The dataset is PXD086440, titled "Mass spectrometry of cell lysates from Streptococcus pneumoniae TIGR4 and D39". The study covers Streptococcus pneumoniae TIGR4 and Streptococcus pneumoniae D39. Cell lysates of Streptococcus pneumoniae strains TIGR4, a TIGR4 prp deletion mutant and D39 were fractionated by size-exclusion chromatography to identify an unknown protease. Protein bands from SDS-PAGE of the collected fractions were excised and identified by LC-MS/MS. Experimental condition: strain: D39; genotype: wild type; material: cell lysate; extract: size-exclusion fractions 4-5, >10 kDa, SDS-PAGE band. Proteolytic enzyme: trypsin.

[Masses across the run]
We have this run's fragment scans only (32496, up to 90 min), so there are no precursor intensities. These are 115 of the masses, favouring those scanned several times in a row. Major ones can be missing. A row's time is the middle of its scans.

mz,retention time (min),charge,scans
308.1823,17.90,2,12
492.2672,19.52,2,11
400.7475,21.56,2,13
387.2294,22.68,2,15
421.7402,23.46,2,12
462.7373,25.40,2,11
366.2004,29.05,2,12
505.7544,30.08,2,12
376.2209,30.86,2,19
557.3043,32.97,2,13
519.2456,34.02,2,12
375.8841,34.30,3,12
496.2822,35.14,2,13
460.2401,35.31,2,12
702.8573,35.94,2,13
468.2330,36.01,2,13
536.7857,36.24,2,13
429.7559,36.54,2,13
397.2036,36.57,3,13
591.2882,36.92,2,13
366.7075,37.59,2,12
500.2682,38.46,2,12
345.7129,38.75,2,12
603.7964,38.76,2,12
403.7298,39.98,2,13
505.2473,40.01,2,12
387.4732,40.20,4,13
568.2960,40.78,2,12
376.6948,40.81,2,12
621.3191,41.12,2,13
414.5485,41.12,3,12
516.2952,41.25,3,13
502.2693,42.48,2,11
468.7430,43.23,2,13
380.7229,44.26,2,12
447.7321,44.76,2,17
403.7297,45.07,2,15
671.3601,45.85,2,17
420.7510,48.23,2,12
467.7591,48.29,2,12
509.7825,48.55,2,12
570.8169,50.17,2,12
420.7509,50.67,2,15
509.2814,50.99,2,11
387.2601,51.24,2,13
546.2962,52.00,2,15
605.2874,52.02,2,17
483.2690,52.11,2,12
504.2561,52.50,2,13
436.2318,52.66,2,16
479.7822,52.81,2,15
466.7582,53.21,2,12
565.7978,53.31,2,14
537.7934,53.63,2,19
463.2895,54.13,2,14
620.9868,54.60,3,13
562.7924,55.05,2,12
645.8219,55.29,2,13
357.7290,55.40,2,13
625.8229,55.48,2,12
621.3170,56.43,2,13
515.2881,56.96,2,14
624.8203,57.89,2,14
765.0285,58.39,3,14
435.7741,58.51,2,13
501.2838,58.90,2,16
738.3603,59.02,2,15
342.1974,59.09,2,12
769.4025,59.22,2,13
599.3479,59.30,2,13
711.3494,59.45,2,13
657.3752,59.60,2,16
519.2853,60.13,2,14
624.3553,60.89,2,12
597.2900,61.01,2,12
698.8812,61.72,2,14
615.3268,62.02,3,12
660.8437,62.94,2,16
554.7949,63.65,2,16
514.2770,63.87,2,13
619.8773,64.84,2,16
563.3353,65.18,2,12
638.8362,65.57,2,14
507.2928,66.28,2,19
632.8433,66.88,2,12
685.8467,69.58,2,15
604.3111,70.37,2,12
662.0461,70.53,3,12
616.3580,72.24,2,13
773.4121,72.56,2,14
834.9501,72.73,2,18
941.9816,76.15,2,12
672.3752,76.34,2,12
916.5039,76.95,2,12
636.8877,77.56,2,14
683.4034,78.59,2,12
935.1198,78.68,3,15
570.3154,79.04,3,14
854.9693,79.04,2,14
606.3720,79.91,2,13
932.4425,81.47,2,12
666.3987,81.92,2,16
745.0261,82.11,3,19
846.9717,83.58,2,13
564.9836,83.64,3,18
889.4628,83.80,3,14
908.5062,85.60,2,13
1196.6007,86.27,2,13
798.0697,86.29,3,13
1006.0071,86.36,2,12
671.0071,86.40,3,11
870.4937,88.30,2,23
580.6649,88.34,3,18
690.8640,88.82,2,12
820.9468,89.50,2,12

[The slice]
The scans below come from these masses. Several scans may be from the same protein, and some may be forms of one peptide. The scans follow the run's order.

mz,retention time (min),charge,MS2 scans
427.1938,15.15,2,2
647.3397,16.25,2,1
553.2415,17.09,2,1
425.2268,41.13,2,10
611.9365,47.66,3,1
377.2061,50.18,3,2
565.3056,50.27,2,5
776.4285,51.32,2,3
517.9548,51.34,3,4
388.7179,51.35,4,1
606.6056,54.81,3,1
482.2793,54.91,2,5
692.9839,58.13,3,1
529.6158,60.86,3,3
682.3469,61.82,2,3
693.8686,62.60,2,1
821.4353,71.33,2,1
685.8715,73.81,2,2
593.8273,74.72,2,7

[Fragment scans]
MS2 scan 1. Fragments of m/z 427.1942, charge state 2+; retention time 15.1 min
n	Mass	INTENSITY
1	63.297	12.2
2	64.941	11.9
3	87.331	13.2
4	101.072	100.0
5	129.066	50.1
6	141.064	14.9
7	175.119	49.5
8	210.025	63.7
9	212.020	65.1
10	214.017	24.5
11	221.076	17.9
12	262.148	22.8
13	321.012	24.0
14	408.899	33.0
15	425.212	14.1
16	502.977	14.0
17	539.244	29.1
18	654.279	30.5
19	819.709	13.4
Interpreted peaks:
- 175.119: y1
- 262.148: y2
- 425.212: y3
- 654.279: y5
- 129.066: b2
- 101.072: a2
Assignment: GAADNYSR - high
From: Aspartate--tRNA ligase (aspS, Q97ND6)

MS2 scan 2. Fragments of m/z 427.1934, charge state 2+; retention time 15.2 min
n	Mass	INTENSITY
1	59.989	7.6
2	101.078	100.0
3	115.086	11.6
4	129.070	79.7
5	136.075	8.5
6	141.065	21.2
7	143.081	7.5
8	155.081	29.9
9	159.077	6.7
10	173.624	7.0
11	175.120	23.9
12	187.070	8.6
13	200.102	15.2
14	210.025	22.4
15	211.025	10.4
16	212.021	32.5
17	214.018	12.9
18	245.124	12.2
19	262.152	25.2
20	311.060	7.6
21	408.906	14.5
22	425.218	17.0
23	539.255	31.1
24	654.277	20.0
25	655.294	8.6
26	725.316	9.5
The same precursor as scan 1 and at about the same time. Recurring here: scan 1's y1, y2, y3 and y5.
Interpreted peaks:
- 175.120: y1
- 262.152: y2
- 425.218: y3
- 539.255: y4
- 654.277: y5
- 725.316: y6
- 200.102: b3
- 245.124: y2-NH3
- 136.075: imm. Y
Assignment: GAADNYSR - high
From: Aspartate--tRNA ligase (aspS, Q97ND6)

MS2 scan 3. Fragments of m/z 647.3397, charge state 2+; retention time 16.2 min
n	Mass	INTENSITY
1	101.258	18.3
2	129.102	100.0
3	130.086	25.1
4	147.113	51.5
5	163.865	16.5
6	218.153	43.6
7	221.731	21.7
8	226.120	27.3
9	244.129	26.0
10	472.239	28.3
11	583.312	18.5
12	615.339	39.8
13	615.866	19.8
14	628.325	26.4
Interpreted peaks:
- 147.113: y1
- 218.153: y2
- 244.129: b2
- 472.239: b4
- 129.102: y1-H2O
- 130.086: y1-NH3
- 226.120: b2-H2O
- 583.312: b5-NH3
- 615.339: precursor-CH4SO++
Assignment: KDIDKM[Oxidation]TEVAK - fairly high
From: Aspartate--tRNA ligase (aspS, Q97ND6)

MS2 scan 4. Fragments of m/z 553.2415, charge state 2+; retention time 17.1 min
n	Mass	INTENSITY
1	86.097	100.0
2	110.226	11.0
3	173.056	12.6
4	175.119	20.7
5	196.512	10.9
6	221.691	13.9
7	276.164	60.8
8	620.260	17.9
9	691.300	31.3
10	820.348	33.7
Interpreted peaks:
- 175.119: y1
- 276.164: y2
- 620.260: y5
- 691.300: y6
- 820.348: y7
- 173.056: b2
- 86.097: imm. L/I
Assignment: DGIEANDDTR - high
From: Aspartate--tRNA ligase (aspS, Q97ND6)

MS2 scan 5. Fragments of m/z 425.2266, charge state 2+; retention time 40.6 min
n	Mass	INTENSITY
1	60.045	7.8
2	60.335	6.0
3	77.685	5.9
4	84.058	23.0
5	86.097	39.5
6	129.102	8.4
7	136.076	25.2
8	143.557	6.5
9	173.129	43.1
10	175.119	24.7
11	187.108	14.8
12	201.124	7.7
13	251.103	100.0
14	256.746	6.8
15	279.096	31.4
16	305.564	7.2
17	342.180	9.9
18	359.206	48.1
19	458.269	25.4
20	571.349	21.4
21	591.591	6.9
Interpreted peaks:
- 175.119: y1
- 359.206: y3
- 458.269: y4
- 571.349: y5
- 279.096: b2
- 342.180: y3-NH3
- 251.103: a2
- 60.045: imm. S
- 86.097: imm. L/I
- 136.076: imm. Y
Assignment: DYLVPSR - high
From: Aspartate--tRNA ligase (aspS, Q97ND6)

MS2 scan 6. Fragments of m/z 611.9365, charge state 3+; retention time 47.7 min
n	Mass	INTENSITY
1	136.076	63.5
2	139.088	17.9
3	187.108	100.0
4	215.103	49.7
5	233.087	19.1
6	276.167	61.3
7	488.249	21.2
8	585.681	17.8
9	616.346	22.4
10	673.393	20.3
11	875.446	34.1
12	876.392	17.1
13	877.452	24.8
Interpreted peaks:
- 276.167: y2
- 488.249: y4
- 616.346: y5
- 136.076: imm. Y
Assignment: YDDAM[Oxidation]ALYGSDKPDTR - low
From: Aspartate--tRNA ligase (aspS, Q97ND6), if the peptide is right

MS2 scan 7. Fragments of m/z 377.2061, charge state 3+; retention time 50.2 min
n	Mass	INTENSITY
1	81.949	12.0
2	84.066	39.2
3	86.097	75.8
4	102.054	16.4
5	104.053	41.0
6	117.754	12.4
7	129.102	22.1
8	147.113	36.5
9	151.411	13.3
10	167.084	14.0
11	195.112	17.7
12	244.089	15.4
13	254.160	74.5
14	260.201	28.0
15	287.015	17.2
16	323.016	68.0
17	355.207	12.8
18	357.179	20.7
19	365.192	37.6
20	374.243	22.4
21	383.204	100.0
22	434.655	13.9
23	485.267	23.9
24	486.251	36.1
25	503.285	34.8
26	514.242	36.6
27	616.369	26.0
Interpreted peaks:
- 147.113: y1
- 260.201: y2
- 374.243: y3
- 503.285: y4
- 616.369: y5
- 254.160: b2
- 383.204: b3
- 514.242: b4
- 129.102: y1-H2O
- 485.267: y4-H2O
- 486.251: y4-NH3
- 365.192: b3-H2O
- 355.207: a3
- 357.179: int(LEN)
- 86.097: imm. L/I
- 102.054: imm. E
- 104.053: imm. M
Assignment: RPEMLENLK - high
From: Aspartate--tRNA ligase (aspS, Q97ND6)

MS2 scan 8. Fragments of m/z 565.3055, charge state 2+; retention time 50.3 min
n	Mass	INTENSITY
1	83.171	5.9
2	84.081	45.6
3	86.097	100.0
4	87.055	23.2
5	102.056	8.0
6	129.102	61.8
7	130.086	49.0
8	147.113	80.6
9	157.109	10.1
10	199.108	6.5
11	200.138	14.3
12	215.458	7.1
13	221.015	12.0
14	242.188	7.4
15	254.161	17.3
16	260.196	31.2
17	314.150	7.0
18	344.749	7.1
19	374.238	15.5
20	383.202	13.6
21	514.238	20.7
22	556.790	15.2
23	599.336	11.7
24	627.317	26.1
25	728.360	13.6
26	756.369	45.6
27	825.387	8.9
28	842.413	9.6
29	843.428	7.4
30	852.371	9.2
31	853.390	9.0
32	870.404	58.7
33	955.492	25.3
The same neutral mass as scan 7, in a different charge state and at about the same time. Recurring here: that scan's b2, b3, b4, y1, y2 and y3.
Interpreted peaks:
- 147.113: y1
- 260.196: y2
- 374.238: y3
- 254.161: b2
- 383.202: b3
- 514.238: b4
- 627.317: b5
- 756.369: b6
- 870.404: b7
- 129.102: y1-H2O
- 130.086: y1-NH3
- 599.336: y5-NH3
- 955.492: y8-H2O
- 853.390: b7-NH3
- 842.413: a7
- 556.790: precursor-NH3++
- 84.081: imm. K-NH3
- 86.097: imm. L/I
- 87.055: imm. N
- 102.056: imm. E
Assignment: RPEMLENLK - high
From: Aspartate--tRNA ligase (aspS, Q97ND6)

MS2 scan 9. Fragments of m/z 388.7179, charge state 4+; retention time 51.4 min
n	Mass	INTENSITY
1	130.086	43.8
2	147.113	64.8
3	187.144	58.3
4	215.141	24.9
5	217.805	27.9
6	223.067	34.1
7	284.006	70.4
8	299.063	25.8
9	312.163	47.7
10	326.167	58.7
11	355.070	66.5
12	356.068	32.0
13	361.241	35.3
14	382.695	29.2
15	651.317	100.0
Interpreted peaks:
- 147.113: y1
- 361.241: y3
- 651.317: b5
- 326.167: b5++
- 130.086: y1-NH3
- 187.144: int(IT-CO)
- 215.141: int(IT)
Assignment: VREEHIGQEITLK - fairly high
From: Aspartate--tRNA ligase (aspS, Q97ND6)

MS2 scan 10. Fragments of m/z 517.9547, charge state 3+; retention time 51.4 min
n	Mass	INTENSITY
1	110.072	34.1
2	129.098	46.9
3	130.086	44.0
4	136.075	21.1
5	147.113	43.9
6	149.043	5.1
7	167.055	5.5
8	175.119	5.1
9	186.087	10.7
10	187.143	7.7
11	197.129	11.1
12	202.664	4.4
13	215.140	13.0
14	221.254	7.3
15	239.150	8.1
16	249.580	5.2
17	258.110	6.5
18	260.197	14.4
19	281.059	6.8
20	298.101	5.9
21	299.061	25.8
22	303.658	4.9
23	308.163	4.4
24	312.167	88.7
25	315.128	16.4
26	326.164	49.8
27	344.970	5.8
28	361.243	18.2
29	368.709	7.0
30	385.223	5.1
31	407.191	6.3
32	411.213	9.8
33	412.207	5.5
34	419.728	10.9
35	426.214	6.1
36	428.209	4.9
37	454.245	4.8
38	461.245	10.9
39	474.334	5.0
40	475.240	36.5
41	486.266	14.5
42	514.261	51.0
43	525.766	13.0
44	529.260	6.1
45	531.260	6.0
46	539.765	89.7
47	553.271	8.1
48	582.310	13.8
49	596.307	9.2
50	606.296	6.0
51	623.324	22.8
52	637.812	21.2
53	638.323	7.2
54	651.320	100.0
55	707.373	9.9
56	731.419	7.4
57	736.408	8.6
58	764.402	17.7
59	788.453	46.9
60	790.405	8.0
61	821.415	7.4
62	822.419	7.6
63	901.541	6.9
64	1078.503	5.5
Same neutral mass as scan 9, in a different charge state and at about the same time. The peaks in common include scan 9's b5, b5++, y1 and y3.
Interpreted peaks:
- 147.113: y1
- 260.197: y2
- 361.243: y3
- 474.334: y4
- 731.419: y6
- 788.453: y7
- 901.541: y8
- 385.223: b3
- 514.261: b4
- 651.320: b5
- 326.164: b5++
- 764.402: b6
- 821.415: b7
- 411.213: b7++
- 475.240: b8++
- 539.765: b9++
- 596.307: b10++
- 130.086: y1-NH3
- 239.150: b2-NH3
- 531.260: b9-NH3++
- 638.323: b11-NH3++
- 486.266: a4
- 623.324: a5
- 736.408: a6
- 186.087: int(GQ)
- 187.143: int(IT-CO)
- 197.129: int(IT-H2O)
- 215.140: int(IT)
- 258.110: int(QE)
- 315.128: int(GQE)
- 110.072: imm. H
- 822.419: b7 M+1
Assignment: VREEHIGQEITLK - high
From: Aspartate--tRNA ligase (aspS, Q97ND6)

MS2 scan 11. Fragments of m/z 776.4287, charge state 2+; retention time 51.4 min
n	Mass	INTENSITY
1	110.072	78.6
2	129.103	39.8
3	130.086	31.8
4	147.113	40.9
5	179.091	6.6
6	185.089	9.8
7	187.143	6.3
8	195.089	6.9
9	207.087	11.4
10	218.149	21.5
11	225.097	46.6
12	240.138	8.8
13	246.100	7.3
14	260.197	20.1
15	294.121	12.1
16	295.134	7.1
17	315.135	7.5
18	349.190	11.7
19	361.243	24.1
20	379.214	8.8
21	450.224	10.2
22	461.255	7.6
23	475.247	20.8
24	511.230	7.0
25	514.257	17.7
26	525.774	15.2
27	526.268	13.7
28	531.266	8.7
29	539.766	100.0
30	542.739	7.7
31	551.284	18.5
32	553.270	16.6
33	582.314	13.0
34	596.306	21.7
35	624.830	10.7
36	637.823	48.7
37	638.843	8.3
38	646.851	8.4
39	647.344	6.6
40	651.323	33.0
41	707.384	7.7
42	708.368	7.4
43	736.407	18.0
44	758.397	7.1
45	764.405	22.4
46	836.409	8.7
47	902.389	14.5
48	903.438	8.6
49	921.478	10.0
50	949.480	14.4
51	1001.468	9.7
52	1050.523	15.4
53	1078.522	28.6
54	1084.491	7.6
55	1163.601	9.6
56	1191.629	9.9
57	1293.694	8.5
Same neutral mass as scan 9, in a different charge state and at about the same time. The peaks in common include that scan's b5, y1 and y3.
Interpreted peaks:
- 147.113: y1
- 260.197: y2
- 361.243: y3
- 514.257: b4
- 651.323: b5
- 764.405: b6
- 949.480: b8
- 475.247: b8++
- 1078.522: b9
- 539.766: b9++
- 1191.629: b10
- 596.306: b10++
- 129.103: y1-H2O
- 130.086: y1-NH3
- 637.823: b11-H2O++
- 736.407: a6
- 110.072: imm. H
Assignment: VREEHIGQEITLK - high
From: Aspartate--tRNA ligase (aspS, Q97ND6)
Further peaks fit a co-eluting peptide: HSSIQYEGVTTMAK (2+), giving y2 218.149, b2 225.097, y3 349.190, y5 551.284, b5 553.270, b9 1001.468

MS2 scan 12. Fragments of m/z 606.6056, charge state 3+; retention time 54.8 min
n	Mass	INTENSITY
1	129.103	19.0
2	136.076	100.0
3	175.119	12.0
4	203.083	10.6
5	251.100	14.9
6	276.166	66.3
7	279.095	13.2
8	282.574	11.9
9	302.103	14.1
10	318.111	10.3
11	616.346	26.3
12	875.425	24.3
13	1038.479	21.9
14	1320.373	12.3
Interpreted peaks:
- 175.119: y1
- 276.166: y2
- 616.346: y5
- 875.425: y8
- 1038.479: y9
- 279.095: b2
- 251.100: a2
- 318.111: int(DAM)
- 136.076: imm. Y
Assignment: YDDAMALYGSDKPDTR - fairly high
From: Aspartate--tRNA ligase (aspS, Q97ND6)

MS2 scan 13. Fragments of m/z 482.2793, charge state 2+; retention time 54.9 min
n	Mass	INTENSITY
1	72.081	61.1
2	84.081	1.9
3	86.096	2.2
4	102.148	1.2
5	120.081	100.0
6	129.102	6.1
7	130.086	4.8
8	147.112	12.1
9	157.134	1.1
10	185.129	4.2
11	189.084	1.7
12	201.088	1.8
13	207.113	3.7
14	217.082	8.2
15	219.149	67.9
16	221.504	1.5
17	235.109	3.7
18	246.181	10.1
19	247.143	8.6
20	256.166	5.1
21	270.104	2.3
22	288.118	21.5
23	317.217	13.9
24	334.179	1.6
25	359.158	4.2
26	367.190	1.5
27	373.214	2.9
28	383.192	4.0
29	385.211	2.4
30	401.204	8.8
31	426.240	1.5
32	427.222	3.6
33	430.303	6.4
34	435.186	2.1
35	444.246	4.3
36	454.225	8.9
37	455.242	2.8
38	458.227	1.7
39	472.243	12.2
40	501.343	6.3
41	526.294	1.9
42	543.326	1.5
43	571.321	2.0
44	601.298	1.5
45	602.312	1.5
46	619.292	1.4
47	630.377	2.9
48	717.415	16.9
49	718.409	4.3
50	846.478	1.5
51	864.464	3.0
Interpreted peaks:
- 147.112: y1
- 246.181: y2
- 317.217: y3
- 430.303: y4
- 501.343: y5
- 630.377: y6
- 717.415: y7
- 247.143: b2
- 334.179: b3
- 129.102: y1-H2O
- 130.086: y1-NH3
- 846.478: y8-H2O
- 219.149: a2
- 157.134: int(AL-CO)
- 185.129: int(AL)
- 201.088: int(EA)
- 207.113: int(FS-CO)
- 217.082: int(SE)
- 235.109: int(FS)
- 256.166: int(ALA)
- 288.118: int(SEA)
- 401.204: int(SEAL)
- 435.186: int(FSEA)
- 72.081: imm. V
- 84.081: imm. K-NH3
- 86.096: imm. L/I
- 120.081: imm. F
Assignment: VFSEALAVK - high
From: a variant or close relative of Aspartate--tRNA ligase (aspS, Q97ND6)

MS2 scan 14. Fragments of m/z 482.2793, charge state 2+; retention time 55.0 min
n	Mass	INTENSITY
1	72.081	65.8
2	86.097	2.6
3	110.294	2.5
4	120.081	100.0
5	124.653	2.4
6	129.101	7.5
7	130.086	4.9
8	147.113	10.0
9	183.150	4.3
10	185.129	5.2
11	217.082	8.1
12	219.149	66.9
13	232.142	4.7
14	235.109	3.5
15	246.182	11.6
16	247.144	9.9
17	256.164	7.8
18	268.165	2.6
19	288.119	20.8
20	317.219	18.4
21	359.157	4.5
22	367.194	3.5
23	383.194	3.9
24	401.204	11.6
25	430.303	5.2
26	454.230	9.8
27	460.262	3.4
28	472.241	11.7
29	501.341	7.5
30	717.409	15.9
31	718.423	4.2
The same precursor as scan 13 and at about the same time. Recurring here: scan 13's b2, y1, y2, y3, y4, y5 and y7.
Interpreted peaks:
- 147.113: y1
- 246.182: y2
- 317.219: y3
- 430.303: y4
- 501.341: y5
- 717.409: y7
- 247.144: b2
- 129.101: y1-H2O
- 130.086: y1-NH3
- 219.149: a2
- 185.129: int(AL)
- 217.082: int(SE)
- 235.109: int(FS)
- 256.164: int(ALA)
- 288.119: int(SEA)
- 401.204: int(SEAL)
- 72.081: imm. V
- 86.097: imm. L/I
- 120.081: imm. F
Assignment: VFSEALAVK - high
From: a variant or close relative of Aspartate--tRNA ligase (aspS, Q97ND6)

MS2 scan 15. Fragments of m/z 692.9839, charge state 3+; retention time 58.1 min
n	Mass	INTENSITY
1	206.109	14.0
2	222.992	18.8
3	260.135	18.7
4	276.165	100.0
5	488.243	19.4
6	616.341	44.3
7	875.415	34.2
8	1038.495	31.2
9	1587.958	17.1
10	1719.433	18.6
Compared with scan 12, this peptide measures about 259.13 Da heavier. Recurring here: scan 12's y2, y5, y8 and y9.
Interpreted peaks:
- 276.165: y2
- 488.243: y4
- 616.341: y5
- 875.415: y8
- 1038.495: y9
Assignment: MKYDDAMALYGSDKPDTR - fairly high
From: Aspartate--tRNA ligase (aspS, Q97ND6)

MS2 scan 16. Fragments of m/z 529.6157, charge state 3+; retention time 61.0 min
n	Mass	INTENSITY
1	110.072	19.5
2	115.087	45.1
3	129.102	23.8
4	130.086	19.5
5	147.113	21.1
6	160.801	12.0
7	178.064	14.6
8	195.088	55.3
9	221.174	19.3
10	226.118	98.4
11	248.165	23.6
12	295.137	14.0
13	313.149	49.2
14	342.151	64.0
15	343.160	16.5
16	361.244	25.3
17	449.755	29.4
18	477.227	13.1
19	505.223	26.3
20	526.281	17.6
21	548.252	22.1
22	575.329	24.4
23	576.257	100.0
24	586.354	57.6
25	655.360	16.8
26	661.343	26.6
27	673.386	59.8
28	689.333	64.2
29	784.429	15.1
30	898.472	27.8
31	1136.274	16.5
Interpreted peaks:
- 147.113: y1
- 248.165: y2
- 361.244: y3
- 586.354: y5
- 673.386: y6
- 449.755: y8++
- 195.088: b2
- 342.151: b3
- 505.223: b4
- 576.257: b5
- 689.333: b6
- 129.102: y1-H2O
- 130.086: y1-NH3
- 784.429: y7-NH3
- 661.343: b12-H2O++
- 477.227: a4
- 226.118: int(PQ)
- 313.149: int(PQS)
- 110.072: imm. H
Assignment: GHFYALPQSPQITK - high
From: Aspartate--tRNA ligase (aspS, Q97ND6)

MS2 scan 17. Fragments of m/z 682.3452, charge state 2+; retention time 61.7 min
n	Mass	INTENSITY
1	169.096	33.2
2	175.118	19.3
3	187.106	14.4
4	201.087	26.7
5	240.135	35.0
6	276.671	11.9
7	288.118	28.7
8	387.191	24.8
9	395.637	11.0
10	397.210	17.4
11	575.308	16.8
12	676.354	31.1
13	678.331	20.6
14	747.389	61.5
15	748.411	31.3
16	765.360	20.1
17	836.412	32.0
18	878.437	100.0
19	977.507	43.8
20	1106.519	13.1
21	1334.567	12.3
Interpreted peaks:
- 175.118: y1
- 575.308: y5
- 676.354: y6
- 747.389: y7
- 878.437: y8
- 977.507: y9
- 187.106: b2
- 387.191: b4
- 169.096: b2-H2O
- 240.135: b3-H2O
- 201.087: int(AE)
- 288.118: int(SAE)
Assignment: VSAEVMATAESLR - high
From: Aspartate--tRNA ligase (aspS, Q97ND6)

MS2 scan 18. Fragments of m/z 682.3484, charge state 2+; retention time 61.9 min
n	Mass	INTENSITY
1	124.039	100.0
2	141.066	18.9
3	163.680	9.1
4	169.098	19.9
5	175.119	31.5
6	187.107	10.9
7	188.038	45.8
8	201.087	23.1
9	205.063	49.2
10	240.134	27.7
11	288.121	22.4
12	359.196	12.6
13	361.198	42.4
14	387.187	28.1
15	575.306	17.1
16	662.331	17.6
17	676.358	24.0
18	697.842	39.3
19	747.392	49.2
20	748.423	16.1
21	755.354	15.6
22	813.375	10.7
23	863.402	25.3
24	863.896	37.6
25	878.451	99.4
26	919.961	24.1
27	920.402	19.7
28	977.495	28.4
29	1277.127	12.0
Same precursor as scan 17 and at about the same time. The peaks in common include scan 17's b2, b4, y1, y5, y6, y7, y8 and y9.
Interpreted peaks:
- 175.119: y1
- 575.306: y5
- 676.358: y6
- 747.392: y7
- 878.451: y8
- 977.495: y9
- 187.107: b2
- 387.187: b4
- 169.098: b2-H2O
- 240.134: b3-H2O
Assignment: VSAEVMATAESLR - high
From: Aspartate--tRNA ligase (aspS, Q97ND6)

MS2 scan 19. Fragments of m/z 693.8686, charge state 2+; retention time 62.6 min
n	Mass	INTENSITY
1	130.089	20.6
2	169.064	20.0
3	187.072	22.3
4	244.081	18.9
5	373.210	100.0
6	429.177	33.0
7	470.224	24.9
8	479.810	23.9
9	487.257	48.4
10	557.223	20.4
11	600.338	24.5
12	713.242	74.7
Interpreted peaks:
- 373.210: y3
- 487.257: y4
- 600.338: y5
- 187.072: b2
- 130.089: y1-NH3
- 470.224: y4-NH3
- 169.064: b2-H2O
- 429.177: b4-H2O
Assignment: EGIM[Oxidation]QLVINPEK - fairly high
From: Aspartate--tRNA ligase (aspS, Q97ND6)

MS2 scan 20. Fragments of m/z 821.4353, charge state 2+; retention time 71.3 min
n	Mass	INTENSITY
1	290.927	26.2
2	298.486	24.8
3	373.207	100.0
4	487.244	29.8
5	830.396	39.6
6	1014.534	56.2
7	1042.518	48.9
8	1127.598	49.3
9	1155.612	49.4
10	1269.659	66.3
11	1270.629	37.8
Interpreted peaks:
- 373.207: y3
- 487.244: y4
- 830.396: b7
- 1042.518: b9
- 1155.612: b10
- 1269.659: b11
- 1014.534: a9
Assignment: DREGIMQLVINPEK - fairly high
From: Aspartate--tRNA ligase (aspS, Q97ND6)

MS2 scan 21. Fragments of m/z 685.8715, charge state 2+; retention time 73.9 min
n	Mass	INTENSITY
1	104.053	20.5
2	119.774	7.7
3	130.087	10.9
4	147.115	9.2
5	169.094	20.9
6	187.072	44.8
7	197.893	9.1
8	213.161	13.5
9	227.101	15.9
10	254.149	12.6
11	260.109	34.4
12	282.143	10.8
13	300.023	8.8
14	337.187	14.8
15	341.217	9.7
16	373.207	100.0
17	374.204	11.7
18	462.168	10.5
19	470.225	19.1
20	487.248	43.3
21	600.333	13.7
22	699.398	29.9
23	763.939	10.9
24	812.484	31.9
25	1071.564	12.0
Compared with scan 19, this peptide measures about 15.99 Da lighter. The peaks in common include that scan's b2, y3, y4 and y5.
Interpreted peaks:
- 147.115: y1
- 373.207: y3
- 487.248: y4
- 600.333: y5
- 699.398: y6
- 812.484: y7
- 187.072: b2
- 130.087: y1-NH3
- 470.225: y4-NH3
- 282.143: b3-H2O
- 213.161: int(LV)
- 227.101: int(PE)
- 341.217: int(QLV)
- 104.053: imm. M
Assignment: EGIMQLVINPEK - high
From: Aspartate--tRNA ligase (aspS, Q97ND6)

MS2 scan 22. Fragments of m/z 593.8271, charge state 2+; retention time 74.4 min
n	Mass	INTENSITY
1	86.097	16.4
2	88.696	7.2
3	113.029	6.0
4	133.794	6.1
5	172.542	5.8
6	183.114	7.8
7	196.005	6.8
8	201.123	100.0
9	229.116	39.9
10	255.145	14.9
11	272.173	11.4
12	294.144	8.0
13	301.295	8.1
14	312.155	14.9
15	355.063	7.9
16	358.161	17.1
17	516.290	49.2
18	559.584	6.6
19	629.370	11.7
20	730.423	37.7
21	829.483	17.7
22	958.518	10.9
Interpreted peaks:
- 272.173: y2
- 516.290: y4
- 629.370: y5
- 730.423: y6
- 829.483: y7
- 958.518: y8
- 229.116: b2
- 358.161: b3
- 255.145: y2-NH3
- 201.123: a2
- 86.097: imm. L/I
Assignment: DIEVTLPFPR - high
From: a variant or close relative of Aspartate--tRNA ligase (aspS, Q97ND6)

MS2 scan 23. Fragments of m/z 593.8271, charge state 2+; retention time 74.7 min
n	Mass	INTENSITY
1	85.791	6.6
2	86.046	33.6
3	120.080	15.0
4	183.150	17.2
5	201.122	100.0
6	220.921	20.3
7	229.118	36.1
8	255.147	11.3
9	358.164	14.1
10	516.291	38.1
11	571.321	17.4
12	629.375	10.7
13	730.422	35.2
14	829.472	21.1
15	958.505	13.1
The same precursor as scan 22 and at about the same time. Shared peaks include scan 22's b2, y4, y5 and y6.
Interpreted peaks:
- 516.291: y4
- 629.375: y5
- 730.422: y6
- 229.118: b2
- 255.147: y2-NH3
- 201.122: a2
- 120.080: imm. F
Assignment: DIEVTLPFPR - high
From: a variant or close relative of Aspartate--tRNA ligase (aspS, Q97ND6)

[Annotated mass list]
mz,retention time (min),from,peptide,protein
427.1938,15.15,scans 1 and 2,GAADNYSR,aspS
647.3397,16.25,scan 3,KDIDKM[Oxidation]TEVAK,aspS
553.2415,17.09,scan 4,DGIEANDDTR,aspS
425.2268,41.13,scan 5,DYLVPSR,aspS
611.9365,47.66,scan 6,YDDAM[Oxidation]ALYGSDKPDTR (uncertain),"aspS, if the peptide is right"
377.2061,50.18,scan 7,RPEMLENLK,aspS
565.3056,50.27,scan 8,RPEMLENLK,aspS
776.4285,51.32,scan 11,VREEHIGQEITLK,aspS
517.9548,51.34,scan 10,VREEHIGQEITLK,aspS
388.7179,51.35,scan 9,VREEHIGQEITLK,aspS
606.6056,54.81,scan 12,YDDAMALYGSDKPDTR,aspS
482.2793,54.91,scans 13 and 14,VFSEALAVK,a variant or close relative of aspS
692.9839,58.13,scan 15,MKYDDAMALYGSDKPDTR,aspS
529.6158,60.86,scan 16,GHFYALPQSPQITK,aspS
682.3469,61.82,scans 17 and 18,VSAEVMATAESLR,aspS
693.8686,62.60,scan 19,EGIM[Oxidation]QLVINPEK,aspS
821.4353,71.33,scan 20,DREGIMQLVINPEK,aspS
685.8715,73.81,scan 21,EGIMQLVINPEK,aspS
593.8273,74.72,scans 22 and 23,DIEVTLPFPR,a variant or close relative of aspS

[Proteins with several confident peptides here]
- Scans 1, 2, 3, 4, 5, 7, 8, 9, 10, 11, 12, 13, 14, 15, 16, 17, 18, 19, 20, 21, 22 and 23: 14 peptides of Aspartate--tRNA ligase (aspS, Q97ND6) or of its close relatives. Scan 6 may belong here too.